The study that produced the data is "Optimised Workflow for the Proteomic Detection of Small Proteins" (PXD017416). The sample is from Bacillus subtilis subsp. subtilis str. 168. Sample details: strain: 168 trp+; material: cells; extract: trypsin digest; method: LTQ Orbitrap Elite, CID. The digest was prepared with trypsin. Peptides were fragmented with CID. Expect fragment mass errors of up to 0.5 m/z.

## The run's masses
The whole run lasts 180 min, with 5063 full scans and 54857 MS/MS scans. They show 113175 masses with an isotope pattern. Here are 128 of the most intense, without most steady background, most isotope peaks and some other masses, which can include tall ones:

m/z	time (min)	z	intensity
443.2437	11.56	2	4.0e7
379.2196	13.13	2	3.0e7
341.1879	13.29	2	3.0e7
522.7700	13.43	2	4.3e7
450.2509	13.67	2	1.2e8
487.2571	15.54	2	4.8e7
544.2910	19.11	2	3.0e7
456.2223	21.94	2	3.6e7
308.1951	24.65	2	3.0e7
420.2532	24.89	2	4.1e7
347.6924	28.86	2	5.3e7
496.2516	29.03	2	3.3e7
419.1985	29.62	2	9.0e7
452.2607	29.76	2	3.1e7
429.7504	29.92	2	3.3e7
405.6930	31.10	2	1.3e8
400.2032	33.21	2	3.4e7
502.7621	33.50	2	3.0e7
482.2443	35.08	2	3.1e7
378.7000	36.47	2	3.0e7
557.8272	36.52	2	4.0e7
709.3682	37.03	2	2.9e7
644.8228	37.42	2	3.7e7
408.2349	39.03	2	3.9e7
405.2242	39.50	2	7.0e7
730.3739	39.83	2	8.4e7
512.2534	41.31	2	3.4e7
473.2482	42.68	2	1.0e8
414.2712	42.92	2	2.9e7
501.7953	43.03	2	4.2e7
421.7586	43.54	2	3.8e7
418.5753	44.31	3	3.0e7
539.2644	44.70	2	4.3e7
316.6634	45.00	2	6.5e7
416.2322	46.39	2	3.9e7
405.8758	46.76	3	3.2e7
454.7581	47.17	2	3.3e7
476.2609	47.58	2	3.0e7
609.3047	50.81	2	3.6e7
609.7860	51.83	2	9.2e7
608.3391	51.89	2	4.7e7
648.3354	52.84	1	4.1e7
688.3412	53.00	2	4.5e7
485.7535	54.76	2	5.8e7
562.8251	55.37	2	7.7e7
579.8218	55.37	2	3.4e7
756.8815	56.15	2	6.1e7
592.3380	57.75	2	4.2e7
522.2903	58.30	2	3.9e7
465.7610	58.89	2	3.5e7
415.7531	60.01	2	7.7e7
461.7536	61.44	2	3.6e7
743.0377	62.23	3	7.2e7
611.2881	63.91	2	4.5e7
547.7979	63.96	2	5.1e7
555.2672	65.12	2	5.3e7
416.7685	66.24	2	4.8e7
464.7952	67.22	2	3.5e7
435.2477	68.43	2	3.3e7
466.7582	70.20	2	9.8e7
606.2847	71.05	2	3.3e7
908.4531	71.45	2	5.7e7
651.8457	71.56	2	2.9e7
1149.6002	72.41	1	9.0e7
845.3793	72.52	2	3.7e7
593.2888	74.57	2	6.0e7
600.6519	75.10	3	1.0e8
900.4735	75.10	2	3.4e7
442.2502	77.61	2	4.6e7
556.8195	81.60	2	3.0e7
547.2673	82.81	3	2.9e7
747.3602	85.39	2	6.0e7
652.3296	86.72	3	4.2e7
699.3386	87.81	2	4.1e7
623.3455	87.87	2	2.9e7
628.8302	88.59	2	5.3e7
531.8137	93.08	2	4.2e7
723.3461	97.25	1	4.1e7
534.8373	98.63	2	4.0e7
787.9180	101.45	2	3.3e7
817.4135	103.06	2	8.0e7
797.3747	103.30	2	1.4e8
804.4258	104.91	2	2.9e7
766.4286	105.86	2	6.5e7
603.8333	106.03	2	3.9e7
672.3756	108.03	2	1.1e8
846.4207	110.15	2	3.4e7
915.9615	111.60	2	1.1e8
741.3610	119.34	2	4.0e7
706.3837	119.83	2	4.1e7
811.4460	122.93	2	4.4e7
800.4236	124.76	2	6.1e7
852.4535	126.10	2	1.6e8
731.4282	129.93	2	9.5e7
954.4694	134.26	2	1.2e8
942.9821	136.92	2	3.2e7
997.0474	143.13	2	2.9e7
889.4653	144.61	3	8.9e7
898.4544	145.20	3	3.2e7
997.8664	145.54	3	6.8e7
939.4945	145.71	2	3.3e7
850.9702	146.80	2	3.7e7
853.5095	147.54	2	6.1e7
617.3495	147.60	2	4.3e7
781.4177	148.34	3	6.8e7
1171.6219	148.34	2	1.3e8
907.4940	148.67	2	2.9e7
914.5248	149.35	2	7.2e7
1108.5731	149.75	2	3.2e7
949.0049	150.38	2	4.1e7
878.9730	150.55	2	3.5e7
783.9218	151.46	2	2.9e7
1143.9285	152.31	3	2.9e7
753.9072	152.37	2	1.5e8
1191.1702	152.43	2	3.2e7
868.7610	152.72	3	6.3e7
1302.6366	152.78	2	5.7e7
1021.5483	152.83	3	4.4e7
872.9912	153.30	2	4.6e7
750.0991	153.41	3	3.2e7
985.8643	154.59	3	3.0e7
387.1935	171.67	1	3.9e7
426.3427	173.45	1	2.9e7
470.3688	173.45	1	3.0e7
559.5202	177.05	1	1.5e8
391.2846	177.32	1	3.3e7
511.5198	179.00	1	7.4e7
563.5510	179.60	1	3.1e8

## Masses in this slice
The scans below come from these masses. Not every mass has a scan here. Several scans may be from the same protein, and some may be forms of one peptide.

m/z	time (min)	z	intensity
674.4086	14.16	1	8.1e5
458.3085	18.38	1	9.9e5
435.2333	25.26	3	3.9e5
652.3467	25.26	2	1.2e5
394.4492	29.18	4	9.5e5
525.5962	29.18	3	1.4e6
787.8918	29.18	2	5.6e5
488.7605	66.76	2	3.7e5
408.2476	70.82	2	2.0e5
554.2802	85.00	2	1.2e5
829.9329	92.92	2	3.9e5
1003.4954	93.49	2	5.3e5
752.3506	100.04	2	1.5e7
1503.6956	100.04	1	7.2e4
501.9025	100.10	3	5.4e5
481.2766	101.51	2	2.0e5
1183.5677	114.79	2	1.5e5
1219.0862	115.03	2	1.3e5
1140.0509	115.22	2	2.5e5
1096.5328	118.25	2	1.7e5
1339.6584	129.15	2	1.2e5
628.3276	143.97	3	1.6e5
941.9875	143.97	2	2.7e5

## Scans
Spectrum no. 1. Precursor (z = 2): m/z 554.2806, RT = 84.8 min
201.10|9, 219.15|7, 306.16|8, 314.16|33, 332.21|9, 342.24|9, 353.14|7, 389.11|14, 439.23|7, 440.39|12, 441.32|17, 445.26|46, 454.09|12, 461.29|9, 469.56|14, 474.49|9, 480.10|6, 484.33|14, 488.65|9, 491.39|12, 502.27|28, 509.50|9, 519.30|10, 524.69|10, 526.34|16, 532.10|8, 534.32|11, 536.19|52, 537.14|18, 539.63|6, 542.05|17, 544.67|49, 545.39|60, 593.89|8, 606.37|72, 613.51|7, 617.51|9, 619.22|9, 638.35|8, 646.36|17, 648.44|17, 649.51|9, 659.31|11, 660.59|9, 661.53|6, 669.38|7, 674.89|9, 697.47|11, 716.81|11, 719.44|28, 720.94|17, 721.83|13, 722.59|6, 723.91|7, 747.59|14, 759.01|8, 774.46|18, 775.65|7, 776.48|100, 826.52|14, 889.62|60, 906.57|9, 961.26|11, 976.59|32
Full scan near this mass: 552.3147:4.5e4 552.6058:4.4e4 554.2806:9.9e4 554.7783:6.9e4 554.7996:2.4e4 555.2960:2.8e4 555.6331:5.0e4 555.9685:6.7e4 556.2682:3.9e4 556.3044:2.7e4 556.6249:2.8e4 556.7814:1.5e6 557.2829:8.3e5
Putative peptide: MSLGIDMNVK
Confidence: 99%
What each peak is: 201.10 b2-H2O, 219.15 b2, 314.16 b3-H2O, 332.21 b3, 342.24 y3-H2O, 389.11 b4 or y7(2+), 445.26 y8(2+), 484.33 b5-H2O, 491.39 y4, 502.27 b5, 545.39 prec-H2O(2+), 606.37 y5, 617.51 b6, 719.44 y6, 776.48 y7, 889.62 y8, 976.59 y9

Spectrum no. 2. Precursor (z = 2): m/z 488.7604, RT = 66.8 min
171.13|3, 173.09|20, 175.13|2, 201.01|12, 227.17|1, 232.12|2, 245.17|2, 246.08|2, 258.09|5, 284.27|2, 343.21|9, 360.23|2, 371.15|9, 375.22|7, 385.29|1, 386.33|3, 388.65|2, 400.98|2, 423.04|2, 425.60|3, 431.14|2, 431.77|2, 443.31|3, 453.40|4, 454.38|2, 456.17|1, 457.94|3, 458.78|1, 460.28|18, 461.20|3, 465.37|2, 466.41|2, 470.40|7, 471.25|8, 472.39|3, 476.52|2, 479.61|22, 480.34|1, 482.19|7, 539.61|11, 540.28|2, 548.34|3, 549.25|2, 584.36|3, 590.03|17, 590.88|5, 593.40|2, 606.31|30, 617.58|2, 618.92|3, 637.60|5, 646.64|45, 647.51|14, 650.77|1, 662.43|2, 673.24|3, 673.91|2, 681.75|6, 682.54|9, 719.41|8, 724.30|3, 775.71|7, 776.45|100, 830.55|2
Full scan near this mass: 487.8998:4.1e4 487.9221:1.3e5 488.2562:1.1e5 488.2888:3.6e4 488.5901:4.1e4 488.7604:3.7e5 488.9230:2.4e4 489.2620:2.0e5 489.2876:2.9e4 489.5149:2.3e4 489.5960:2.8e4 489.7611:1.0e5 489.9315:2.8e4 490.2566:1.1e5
Compared with scan 1, the neutral mass is about 131.04 Da lighter. The peaks in common include scan 1's y5, y6 and y7. Moved by the same mass: that scan's b3 to 201.01 (b2 here), b5 to 371.15 (b4 here).
Putative peptide: SLGIDMNVK
Confidence: 99%
What each peak is: 173.09 a2, 201.01 b2, 258.09 b3, 343.21 y3-NH3 or a4, 371.15 b4, 479.61 prec-H2O(2+), 606.31 y5, 719.41 y6, 776.45 y7, 830.55 b8

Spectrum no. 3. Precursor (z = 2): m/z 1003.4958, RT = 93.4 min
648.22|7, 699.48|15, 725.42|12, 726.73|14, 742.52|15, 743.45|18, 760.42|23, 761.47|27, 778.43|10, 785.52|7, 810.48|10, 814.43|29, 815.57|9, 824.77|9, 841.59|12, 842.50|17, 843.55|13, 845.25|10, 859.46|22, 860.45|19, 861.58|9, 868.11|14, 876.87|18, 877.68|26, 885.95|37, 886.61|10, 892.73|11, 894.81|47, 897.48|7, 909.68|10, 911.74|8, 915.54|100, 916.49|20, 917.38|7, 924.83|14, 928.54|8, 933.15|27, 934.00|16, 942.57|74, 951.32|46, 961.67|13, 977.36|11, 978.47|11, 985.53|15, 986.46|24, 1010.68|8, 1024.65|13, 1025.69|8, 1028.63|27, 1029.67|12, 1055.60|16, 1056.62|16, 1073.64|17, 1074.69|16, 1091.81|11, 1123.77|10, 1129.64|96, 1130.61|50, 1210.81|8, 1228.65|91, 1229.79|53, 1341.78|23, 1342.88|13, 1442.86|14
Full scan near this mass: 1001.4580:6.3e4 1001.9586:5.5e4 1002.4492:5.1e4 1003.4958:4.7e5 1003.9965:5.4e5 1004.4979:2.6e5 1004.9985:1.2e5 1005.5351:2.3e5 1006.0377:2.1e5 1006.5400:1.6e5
Putative peptide: STFNNTIVTITDTHGNAIS
Confidence: 99%
What each peak is: 648.22 b6-NH3, 699.48 y7, 760.42 b7-H2O, 761.47 b7-NH3, 778.43 b7, 814.43 y8, 815.57 y8 M+1, 894.81 b17(2+), 897.48 y9-H2O, 909.68 y17(2+), 915.54 y9, 916.49 y9 M+1, 951.32 b18(2+) or y18-H2O(2+), 1010.68 y10-H2O, 1028.63 y10, 1029.67 y10 M+1, 1073.64 b10-H2O, 1129.64 y11, 1130.61 y11 M+1, 1210.81 y12-H2O, 1228.65 y12, 1229.79 y12 M+1, 1341.78 y13, 1342.88 y13 M+1, 1442.86 y14

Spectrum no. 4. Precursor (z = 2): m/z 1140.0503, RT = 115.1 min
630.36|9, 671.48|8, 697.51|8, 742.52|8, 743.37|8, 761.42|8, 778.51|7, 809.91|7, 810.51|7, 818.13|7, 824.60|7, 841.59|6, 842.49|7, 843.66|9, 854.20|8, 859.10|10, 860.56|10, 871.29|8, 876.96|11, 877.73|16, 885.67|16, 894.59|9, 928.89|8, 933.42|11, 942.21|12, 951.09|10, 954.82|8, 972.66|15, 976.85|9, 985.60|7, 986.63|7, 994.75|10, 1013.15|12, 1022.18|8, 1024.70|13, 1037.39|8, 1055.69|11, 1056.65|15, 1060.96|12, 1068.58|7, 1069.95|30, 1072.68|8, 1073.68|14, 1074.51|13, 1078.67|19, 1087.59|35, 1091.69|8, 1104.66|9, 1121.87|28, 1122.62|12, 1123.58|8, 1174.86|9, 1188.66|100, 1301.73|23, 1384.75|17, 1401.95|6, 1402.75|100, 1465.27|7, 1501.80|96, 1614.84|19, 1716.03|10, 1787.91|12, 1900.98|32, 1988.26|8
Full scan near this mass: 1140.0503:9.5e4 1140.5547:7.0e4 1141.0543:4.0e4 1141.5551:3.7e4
Compared with scan 3, this peptide measures about 273.11 Da heavier. Shared peaks include that scan's b7 and b17(2+). Shifted by that mass: that scan's y8 to 1087.59 (y10 here), y9 to 1188.66 (y11 here), y10 to 1301.73 (y12 here), y11 to 1402.75 (y13 here), y12 to 1501.80 (y14 here).
Putative peptide: STFNNTIVTITDTHGNAISWS
Confidence: 99%
What each peak is: 742.52 y14-H2O(2+), 761.42 b7-NH3, 778.51 b7, 860.56 b8-NH3, 877.73 b8, 894.59 b17(2+), 951.09 b18(2+), 972.66 y9 or y18(2+), 985.60 b19-H2O(2+), 994.75 b19(2+), 1073.68 b10-H2O, 1087.59 y10, 1091.69 b10, 1188.66 y11, 1301.73 y12, 1384.75 y13-H2O, 1402.75 y13, 1501.80 y14, 1614.84 y15, 1716.03 y16, 1787.91 b17, 1900.98 b18

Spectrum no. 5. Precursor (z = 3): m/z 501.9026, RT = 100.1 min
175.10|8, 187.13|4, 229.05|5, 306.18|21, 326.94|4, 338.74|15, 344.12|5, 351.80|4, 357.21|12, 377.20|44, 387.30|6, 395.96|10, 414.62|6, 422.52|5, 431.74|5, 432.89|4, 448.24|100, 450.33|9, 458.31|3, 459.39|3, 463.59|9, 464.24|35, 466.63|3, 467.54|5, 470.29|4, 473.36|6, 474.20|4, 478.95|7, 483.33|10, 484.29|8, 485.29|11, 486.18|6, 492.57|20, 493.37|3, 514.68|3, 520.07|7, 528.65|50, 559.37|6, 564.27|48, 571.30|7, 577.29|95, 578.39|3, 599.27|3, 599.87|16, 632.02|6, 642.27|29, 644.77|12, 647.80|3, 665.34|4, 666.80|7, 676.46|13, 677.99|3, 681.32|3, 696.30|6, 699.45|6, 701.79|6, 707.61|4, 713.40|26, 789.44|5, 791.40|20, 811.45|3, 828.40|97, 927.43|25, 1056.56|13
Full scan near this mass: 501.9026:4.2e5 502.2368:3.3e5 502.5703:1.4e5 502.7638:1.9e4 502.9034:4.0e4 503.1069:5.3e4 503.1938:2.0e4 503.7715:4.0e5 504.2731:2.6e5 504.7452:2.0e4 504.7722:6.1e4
Putative peptide: MPDLNAADVEAAMR
Confidence: 99%
What each peak is: 175.10 y1, 229.05 b2, 306.18 y2, 338.74 y6(2+), 344.12 b3, 357.21 b7(2+), 377.20 y3, 395.96 y7(2+), 431.74 y8(2+), 448.24 y4, 464.24 b9(2+), 528.65 b10(2+), 559.37 y5-H2O, 564.27 b11(2+), 571.30 b5, 577.29 y5, 578.39 y5 M+1, 599.87 b12(2+), 642.27 b6, 665.34 b13(2+), 676.46 y6, 696.30 b7-NH3, 713.40 b7, 791.40 y7, 828.40 b8, 927.43 b9, 1056.56 b10

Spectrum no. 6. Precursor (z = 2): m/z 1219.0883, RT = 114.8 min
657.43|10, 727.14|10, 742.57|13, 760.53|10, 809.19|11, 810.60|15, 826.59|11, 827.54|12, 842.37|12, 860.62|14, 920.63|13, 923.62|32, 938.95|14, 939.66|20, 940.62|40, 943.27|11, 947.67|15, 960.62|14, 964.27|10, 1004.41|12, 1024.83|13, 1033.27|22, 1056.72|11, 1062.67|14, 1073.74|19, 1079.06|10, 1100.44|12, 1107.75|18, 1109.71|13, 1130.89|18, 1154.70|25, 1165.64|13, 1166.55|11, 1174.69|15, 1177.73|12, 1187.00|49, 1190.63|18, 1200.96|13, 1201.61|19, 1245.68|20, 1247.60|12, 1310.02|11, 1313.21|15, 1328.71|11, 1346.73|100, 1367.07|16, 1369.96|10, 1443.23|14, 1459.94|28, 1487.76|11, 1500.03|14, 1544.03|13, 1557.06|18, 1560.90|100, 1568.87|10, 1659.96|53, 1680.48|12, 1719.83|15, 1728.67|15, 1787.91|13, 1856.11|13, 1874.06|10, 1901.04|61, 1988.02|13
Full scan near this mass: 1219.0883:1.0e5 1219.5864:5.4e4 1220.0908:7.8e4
Compared with scan 4, this peptide measures about 158.08 Da heavier. Recurring here: scan 4's b17 and b18. Moved by the same mass: that scan's y10 to 1245.68 (y12 here), y11 to 1346.73 (y13 here), y12 to 1459.94 (y14 here), y13 to 1560.90 (y15 here), y14 to 1659.96 (y16 here).
Putative peptide: STFNNTIVTITDTHGNAISWSSA
Confidence: 99%
What each peak is: 760.53 b7-H2O, 860.62 b8-NH3, 960.62 b9-H2O, 1073.74 b10-H2O, 1174.69 b11-H2O or b22(2+), 1245.68 y12, 1328.71 y13-H2O, 1346.73 y13, 1459.94 y14, 1560.90 y15, 1659.96 y16, 1787.91 b17, 1874.06 y18, 1901.04 b18, 1988.02 y19 or b19

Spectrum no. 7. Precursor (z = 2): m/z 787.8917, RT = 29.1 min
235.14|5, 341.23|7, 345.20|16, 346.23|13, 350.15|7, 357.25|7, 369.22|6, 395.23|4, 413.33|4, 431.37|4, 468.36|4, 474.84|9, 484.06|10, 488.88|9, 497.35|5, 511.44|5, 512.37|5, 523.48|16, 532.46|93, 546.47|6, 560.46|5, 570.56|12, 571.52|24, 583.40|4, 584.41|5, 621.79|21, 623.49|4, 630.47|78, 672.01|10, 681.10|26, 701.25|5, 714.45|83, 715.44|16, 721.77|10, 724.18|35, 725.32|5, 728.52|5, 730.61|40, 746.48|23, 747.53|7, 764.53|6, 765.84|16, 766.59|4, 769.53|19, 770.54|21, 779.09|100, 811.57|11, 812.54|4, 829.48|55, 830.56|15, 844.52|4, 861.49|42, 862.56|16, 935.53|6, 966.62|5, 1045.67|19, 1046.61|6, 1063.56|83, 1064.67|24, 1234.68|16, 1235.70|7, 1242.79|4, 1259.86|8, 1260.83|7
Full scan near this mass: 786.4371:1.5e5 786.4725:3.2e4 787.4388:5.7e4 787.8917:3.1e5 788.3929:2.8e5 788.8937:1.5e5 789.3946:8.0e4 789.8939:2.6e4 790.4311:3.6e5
Putative peptide: DVTPVPHN[Deamidated]GC[Carbamidomethyl]RPPK
Confidence: 90%
What each peak is: 341.23 y3, 395.23 b4-H2O, 413.33 b4, 484.06 y8(2+), 497.35 y4, 512.37 b5, 532.46 y9(2+), 630.47 y11(2+), 672.01 y12-H2O(2+), 681.10 y12(2+), 714.45 y6, 715.44 y6 M+1, 728.52 b7-H2O, 730.61 y13(2+), 746.48 b7, 747.53 b7 M+1, 779.09 prec-H2O(2+), 829.48 y7, 830.56 y7 M+1, 844.52 b8-NH3, 861.49 b8, 862.56 b8 M+1, 966.62 y8, 1063.56 y9, 1064.67 y9 M+1, 1234.68 b11, 1235.70 b11 M+1

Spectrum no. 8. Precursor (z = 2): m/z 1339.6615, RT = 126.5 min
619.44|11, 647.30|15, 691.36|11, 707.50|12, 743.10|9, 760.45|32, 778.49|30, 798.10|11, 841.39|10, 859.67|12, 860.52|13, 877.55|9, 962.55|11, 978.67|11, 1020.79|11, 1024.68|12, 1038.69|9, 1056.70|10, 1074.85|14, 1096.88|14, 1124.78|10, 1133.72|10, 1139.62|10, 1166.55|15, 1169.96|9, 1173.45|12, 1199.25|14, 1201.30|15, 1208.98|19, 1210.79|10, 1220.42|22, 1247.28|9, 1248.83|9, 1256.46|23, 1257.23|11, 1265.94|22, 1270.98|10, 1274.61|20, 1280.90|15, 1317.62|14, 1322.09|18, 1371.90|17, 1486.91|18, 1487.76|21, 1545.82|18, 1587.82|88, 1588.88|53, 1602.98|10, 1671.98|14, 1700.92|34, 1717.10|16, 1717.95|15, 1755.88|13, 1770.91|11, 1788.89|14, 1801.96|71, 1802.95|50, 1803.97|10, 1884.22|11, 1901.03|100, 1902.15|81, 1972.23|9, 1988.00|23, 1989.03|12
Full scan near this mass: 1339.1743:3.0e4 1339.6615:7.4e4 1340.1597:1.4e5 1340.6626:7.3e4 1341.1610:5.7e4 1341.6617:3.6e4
Compared with scan 6, the neutral mass is about 241.15 Da heavier. Moved by the same mass: that scan's y12 to 1486.91 (y15 here), y13 to 1587.82 (y16 here), y14 to 1700.92 (y17 here), y15 to 1801.96 (y18 here), y16 to 1901.03 (y19 here).
Putative peptide: STFNNTIVTITDTHGNAISWSSAGAL
Confidence: 99%
What each peak is: 647.30 b6-H2O, 691.36 y7, 760.45 b7-H2O, 778.49 y8 or b7, 860.52 b8-NH3, 877.55 b8, 962.55 y10, 978.67 b9, 1133.72 y12, 1371.90 y14, 1486.91 y15, 1487.76 y15 M+1, 1545.82 b14, 1587.82 y16, 1588.88 y16 M+1, 1602.98 b15, 1700.92 y17, 1770.91 b17-NH3, 1801.96 y18, 1802.95 y18 M+1, 1901.03 y19, 1902.15 y19 M+1, 1988.00 b19, 1989.03 b19 M+1

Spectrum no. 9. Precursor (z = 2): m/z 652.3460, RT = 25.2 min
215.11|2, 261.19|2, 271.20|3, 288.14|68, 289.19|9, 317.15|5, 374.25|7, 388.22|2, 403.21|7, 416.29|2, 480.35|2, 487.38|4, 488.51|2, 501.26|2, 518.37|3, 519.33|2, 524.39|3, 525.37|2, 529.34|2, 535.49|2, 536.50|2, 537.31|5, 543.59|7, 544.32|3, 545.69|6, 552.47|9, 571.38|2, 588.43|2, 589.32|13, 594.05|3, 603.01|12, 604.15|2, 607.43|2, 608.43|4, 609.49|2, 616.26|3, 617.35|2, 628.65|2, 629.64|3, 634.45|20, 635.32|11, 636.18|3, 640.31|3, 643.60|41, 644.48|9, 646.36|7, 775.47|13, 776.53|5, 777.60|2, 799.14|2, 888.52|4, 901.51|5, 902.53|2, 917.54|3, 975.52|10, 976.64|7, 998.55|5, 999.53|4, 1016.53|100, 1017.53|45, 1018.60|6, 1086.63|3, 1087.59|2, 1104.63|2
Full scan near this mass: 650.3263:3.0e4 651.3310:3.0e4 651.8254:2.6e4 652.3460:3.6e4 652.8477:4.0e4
Putative peptide: VTQSLEKDDIR
Confidence: 99%
What each peak is: 271.20 y2-NH3, 288.14 y2, 403.21 y3, 518.37 y4, 519.33 y4 M+1, 529.34 b5, 552.47 y9(2+), 603.01 y10(2+), 640.31 b6-H2O, 643.60 prec-H2O(2+), 646.36 y5, 775.47 y6, 776.53 y6 M+1, 888.52 y7, 901.51 b8, 902.53 b8 M+1, 975.52 y8, 976.64 y8 M+1, 998.55 b9-H2O, 1016.53 b9, 1017.53 b9 M+1, 1086.63 y9-NH3, 1087.59 y9-NH3 M+1

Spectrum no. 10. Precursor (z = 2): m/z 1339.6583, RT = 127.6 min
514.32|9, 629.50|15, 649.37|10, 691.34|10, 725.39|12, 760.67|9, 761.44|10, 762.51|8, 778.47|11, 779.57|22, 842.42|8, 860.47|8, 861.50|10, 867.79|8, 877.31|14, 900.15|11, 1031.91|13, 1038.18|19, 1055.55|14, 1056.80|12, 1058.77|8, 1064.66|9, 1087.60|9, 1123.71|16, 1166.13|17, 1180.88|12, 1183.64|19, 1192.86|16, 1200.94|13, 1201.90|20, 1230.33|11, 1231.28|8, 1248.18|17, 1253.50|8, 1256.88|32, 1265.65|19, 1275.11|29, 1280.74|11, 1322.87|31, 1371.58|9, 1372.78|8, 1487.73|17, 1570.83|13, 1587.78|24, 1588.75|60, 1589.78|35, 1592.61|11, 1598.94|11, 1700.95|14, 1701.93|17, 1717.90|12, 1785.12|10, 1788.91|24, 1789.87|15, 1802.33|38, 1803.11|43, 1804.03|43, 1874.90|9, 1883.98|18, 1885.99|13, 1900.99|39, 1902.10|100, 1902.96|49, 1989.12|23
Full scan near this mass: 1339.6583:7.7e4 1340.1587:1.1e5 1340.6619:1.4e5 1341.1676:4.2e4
Same precursor as scan 8. Shared peaks include that scan's y7, y14, y16, y17 and y19.
Putative peptide: STFNNTIVTITDTHGNAISWSSAGAL
Confidence: 90%
What each peak is: 691.34 y7, 761.44 b7-NH3, 778.47 y8 or b7, 860.47 b8-NH3, 1087.60 b20(2+), 1253.50 y13-NH3, 1371.58 y14, 1372.78 y14 M+1, 1587.78 y16, 1700.95 y17, 1701.93 y17 M+1, 1883.98 b18-NH3 or y19-NH3, 1900.99 y19

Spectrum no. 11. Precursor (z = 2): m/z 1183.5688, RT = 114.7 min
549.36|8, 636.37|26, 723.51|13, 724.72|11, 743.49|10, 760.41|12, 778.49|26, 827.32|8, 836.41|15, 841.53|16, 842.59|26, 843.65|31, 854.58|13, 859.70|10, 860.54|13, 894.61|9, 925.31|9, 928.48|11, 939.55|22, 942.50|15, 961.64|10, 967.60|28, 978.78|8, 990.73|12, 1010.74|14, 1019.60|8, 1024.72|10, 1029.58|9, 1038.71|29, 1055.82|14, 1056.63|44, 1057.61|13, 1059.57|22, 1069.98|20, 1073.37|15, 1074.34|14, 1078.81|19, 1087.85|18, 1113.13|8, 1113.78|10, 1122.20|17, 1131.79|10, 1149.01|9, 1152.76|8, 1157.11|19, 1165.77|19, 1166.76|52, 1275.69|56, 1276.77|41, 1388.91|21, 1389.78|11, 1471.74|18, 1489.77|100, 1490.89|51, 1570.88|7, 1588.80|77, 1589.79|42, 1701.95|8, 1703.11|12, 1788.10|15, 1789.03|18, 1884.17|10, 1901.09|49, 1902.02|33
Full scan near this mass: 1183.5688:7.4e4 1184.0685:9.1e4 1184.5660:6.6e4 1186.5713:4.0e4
Relative to scan 6, this peptide measures about 71.04 Da lighter. The peaks in common include scan 6's b17 and b18. Moved by the same mass: that scan's y13 to 1275.69 (y12 here), y15 to 1489.77 (y14 here), y16 to 1588.80 (y15 here).
Putative peptide: STFNNTIVTITDTHGNAISWSS
Confidence: 90%
What each peak is: 760.41 b7-H2O, 778.49 b7, 860.54 b8-NH3, 894.61 b17(2+), 961.64 b9-NH3, 1059.57 y10, 1087.85 b20(2+), 1275.69 y12, 1276.77 y12 M+1, 1471.74 y14-H2O, 1489.77 y14, 1490.89 y14 M+1, 1570.88 y15-H2O, 1588.80 y15, 1589.79 y15 M+1, 1701.95 y16, 1788.10 b17, 1789.03 b17 M+1, 1901.09 b18, 1902.02 b18 M+1

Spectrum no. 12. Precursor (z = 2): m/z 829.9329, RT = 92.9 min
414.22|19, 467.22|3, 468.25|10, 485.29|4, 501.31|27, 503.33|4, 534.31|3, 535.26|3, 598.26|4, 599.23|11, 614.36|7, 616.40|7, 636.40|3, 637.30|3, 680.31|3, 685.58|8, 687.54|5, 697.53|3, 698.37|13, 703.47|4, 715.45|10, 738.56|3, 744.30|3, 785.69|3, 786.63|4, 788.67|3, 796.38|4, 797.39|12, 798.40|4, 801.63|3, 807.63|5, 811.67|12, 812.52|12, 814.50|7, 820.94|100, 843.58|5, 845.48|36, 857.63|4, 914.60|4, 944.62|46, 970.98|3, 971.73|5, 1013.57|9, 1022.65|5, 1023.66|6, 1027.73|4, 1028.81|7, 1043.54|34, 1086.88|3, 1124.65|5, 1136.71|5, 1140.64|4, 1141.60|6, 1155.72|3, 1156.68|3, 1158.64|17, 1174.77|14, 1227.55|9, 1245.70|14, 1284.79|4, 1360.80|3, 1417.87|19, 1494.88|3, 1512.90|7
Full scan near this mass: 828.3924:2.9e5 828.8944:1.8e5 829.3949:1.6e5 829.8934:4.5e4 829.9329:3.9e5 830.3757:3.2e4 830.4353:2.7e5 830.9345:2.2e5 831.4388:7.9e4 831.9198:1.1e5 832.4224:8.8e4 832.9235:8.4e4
Putative peptide: QIGGEMVVC[Carbamidomethyl]AISPAVK
Confidence: 99%
What each peak is: 414.22 y4, 467.22 b5-H2O, 468.25 b5-NH3, 485.29 b5, 501.31 y5, 598.26 b6-H2O, 599.23 b6-NH3, 614.36 y6, 616.40 b6, 685.58 y7, 687.54 a7, 697.53 b7-H2O, 698.37 b7-NH3, 715.45 b7, 796.38 b8-H2O, 797.39 b8-NH3, 798.40 b8-NH3 M+1, 814.50 b8, 820.94 prec-H2O(2+), 845.48 y8, 944.62 y9, 1043.54 y10, 1140.64 b11-H2O, 1141.60 b11-NH3, 1156.68 y11-H2O, 1158.64 b11, 1174.77 y11, 1227.55 b12-H2O, 1245.70 b12, 1360.80 y13, 1417.87 y14, 1494.88 b15-H2O

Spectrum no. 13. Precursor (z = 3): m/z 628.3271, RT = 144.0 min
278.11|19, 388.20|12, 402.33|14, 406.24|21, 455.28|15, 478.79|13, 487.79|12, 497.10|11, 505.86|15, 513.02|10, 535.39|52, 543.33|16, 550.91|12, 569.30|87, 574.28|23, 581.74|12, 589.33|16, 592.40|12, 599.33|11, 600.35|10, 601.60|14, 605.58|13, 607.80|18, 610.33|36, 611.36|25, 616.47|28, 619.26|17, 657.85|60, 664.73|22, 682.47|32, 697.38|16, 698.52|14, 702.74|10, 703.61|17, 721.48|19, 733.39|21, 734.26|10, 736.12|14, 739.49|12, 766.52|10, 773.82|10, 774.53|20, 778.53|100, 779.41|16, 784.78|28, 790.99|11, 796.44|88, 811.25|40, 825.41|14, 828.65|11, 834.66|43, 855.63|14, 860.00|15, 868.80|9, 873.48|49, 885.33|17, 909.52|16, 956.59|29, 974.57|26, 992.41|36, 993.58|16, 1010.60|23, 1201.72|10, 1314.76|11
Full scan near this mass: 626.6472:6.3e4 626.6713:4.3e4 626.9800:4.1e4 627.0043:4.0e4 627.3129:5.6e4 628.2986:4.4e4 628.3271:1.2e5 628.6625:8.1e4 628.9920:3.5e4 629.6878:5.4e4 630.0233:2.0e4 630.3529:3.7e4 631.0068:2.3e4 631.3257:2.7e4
Putative peptide: LMDTIEAVTLNLYQMK
Confidence: 99%
What each peak is: 278.11 y2, 388.20 y3-H2O, 406.24 y3, 455.28 y7(2+), 478.79 b9-H2O(2+), 487.79 b9(2+), 505.86 y8(2+), 535.39 b10-H2O(2+), 569.30 y4, 574.28 b5, 592.40 b11-H2O(2+), 601.60 b11(2+), 657.85 b12(2+), 682.47 y5, 739.49 b13(2+), 774.53 b7, 778.53 y6-H2O, 796.44 y6, 860.00 b15-H2O(2+), 873.48 b8, 909.52 y7, 974.57 b9, 1010.60 y8, 1201.72 b11, 1314.76 b12

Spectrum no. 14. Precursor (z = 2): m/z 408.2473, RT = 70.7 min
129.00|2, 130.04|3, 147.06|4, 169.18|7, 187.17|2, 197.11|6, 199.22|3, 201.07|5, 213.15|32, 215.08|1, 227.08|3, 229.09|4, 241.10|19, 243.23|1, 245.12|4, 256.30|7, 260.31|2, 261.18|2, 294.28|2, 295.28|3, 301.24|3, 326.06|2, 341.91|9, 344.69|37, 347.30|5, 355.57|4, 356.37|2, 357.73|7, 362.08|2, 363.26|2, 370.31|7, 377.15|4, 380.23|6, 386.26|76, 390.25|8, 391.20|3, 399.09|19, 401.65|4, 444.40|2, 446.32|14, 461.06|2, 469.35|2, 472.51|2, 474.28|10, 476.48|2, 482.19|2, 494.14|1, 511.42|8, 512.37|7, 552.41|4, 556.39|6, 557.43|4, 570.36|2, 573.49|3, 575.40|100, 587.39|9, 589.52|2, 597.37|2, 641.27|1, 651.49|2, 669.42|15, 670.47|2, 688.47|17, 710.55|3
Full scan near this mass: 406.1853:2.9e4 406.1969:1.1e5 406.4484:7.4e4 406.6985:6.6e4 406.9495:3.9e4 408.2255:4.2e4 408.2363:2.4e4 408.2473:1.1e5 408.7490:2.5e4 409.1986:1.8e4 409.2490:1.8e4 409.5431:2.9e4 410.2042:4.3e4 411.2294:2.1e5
Putative peptide: [Delta:H(2)C(2)]-TLEVTVK
Confidence: 75%
What each peak is: 147.06 y1, 213.15 a2, 241.10 b2, 344.69 y6(2+), 347.30 y3, 370.31 b3, 399.09 prec-H2O(2+), 446.32 y4, 469.35 b4, 552.41 b5-H2O, 570.36 b5, 575.40 y5, 669.42 b6, 688.47 y6

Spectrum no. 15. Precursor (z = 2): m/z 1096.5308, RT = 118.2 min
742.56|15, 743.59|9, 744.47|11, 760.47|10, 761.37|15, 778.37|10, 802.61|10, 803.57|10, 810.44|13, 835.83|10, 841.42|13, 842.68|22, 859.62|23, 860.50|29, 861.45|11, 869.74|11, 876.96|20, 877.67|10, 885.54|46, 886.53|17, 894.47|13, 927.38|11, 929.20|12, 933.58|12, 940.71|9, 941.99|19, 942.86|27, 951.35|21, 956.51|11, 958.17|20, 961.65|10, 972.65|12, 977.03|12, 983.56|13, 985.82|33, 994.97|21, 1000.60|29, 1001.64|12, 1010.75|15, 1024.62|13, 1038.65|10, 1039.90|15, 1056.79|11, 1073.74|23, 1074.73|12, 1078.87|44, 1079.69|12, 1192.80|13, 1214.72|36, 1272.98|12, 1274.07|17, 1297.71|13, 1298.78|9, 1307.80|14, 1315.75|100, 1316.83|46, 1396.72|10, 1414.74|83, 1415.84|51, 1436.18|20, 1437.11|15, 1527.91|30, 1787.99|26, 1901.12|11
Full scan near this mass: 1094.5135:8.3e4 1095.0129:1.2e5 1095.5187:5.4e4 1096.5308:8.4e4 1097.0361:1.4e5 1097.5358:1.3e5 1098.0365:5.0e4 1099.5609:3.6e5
Against scan 4, this peptide measures about 87.04 Da lighter. The peaks in common include that scan's b7, b8, b17 and b18. Moved by the same mass: that scan's y10 to 1000.60 (y9 here), y12 to 1214.72 (y11 here), y13 to 1315.75 (y12 here), y14 to 1414.74 (y13 here), y15 to 1527.91 (y14 here).
Putative peptide: STFNNTIVTITDTHGNAISW
Confidence: 99%
What each peak is: 760.47 b7-H2O, 761.37 b7-NH3, 778.37 b7, 859.62 b8-H2O, 860.50 b8-NH3, 861.45 b8-NH3 M+1, 877.67 b8, 885.54 y8, 886.53 y8 M+1, 929.20 y17(2+), 961.65 b9-NH3, 983.56 y9-NH3, 1000.60 y9, 1001.64 y9 M+1, 1073.74 b10-H2O, 1074.73 b10-H2O M+1, 1192.80 b11, 1214.72 y11, 1297.71 y12-H2O, 1298.78 y12-H2O M+1, 1307.80 b12, 1315.75 y12, 1316.83 y12 M+1, 1414.74 y13, 1415.84 y13 M+1, 1527.91 y14, 1787.99 b17, 1901.12 b18

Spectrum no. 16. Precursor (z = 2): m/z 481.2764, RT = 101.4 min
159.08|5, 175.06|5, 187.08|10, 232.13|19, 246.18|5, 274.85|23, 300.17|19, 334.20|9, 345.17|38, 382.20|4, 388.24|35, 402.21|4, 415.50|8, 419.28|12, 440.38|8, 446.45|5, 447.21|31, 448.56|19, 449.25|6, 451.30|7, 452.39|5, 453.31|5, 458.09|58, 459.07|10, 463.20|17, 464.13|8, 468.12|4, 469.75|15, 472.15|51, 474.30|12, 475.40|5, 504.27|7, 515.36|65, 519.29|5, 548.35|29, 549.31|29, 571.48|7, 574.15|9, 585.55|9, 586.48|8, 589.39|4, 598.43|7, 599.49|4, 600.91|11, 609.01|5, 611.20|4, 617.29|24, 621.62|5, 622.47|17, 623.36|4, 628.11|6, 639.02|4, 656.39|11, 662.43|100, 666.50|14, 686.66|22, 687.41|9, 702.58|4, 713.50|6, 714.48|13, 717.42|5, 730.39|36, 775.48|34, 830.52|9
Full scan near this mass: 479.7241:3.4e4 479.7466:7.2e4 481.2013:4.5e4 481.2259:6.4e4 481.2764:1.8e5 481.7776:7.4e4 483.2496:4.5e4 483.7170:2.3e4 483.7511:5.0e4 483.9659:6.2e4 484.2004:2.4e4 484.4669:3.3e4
Putative peptide: GEIFGLLGR
Confidence: 99%
What each peak is: 159.08 a2, 175.06 y1, 187.08 b2, 232.13 y2, 300.17 b3, 345.17 y3, 388.24 y7(2+), 447.21 b4, 472.15 prec-H2O(2+), 504.27 b5, 515.36 y5, 617.29 b6, 662.43 y6, 730.39 b7, 775.48 y7

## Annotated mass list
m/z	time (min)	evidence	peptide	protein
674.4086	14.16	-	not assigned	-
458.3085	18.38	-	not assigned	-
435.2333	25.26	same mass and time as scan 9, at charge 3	VTQSLEKDDIR	spoIIAA
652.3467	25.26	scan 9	VTQSLEKDDIR	spoIIAA
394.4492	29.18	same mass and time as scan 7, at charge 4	DVTPVPHN[Deamidated]GC[Carbamidomethyl]RPPK	rpsK
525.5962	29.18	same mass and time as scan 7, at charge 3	DVTPVPHN[Deamidated]GC[Carbamidomethyl]RPPK	rpsK
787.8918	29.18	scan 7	DVTPVPHN[Deamidated]GC[Carbamidomethyl]RPPK	rpsK
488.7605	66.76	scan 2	SLGIDMNVK	spoIIAA
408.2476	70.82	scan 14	[Delta:H(2)C(2)]-TLEVTVK (uncertain)	rpsK, if the peptide is right
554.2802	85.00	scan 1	MSLGIDMNVK	spoIIAA
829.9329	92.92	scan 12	QIGGEMVVC[Carbamidomethyl]AISPAVK	spoIIAA
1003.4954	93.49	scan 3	STFNNTIVTITDTHGNAIS	rpsK
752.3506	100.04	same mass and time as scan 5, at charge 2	MPDLNAADVEAAMR	rplK
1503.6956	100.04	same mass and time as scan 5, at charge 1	MPDLNAADVEAAMR	rplK
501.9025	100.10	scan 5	MPDLNAADVEAAMR	rplK
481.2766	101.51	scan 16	GEIFGLLGR	ytrB
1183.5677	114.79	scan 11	STFNNTIVTITDTHGNAISWSS	rpsK
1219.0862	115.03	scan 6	STFNNTIVTITDTHGNAISWSSA	rpsK
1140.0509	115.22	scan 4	STFNNTIVTITDTHGNAISWS	rpsK
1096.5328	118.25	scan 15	STFNNTIVTITDTHGNAISW	rpsK
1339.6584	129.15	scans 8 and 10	STFNNTIVTITDTHGNAISWSSAGAL	rpsK
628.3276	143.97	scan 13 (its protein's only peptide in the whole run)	LMDTIEAVTLNLYQMK	yhaR (rests on one peptide)
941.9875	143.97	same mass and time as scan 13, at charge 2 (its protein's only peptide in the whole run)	LMDTIEAVTLNLYQMK	yhaR (rests on one peptide)

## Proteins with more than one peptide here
- Scans 1, 2, 9 and 12: 4 peptides of Anti-sigma F factor antagonist (spoIIAA, P10727). These scans cover residues 1-10, 34-44 and 73-88 of its 117 residues.
- Scans 3, 4, 6, 7, 8, 10, 11 and 15: 7 peptides of Small ribosomal subunit protein uS11 (rpsK, P04969). These scans cover residues 27-52 and 114-127 of its 131 residues. Scan 14 may belong here too.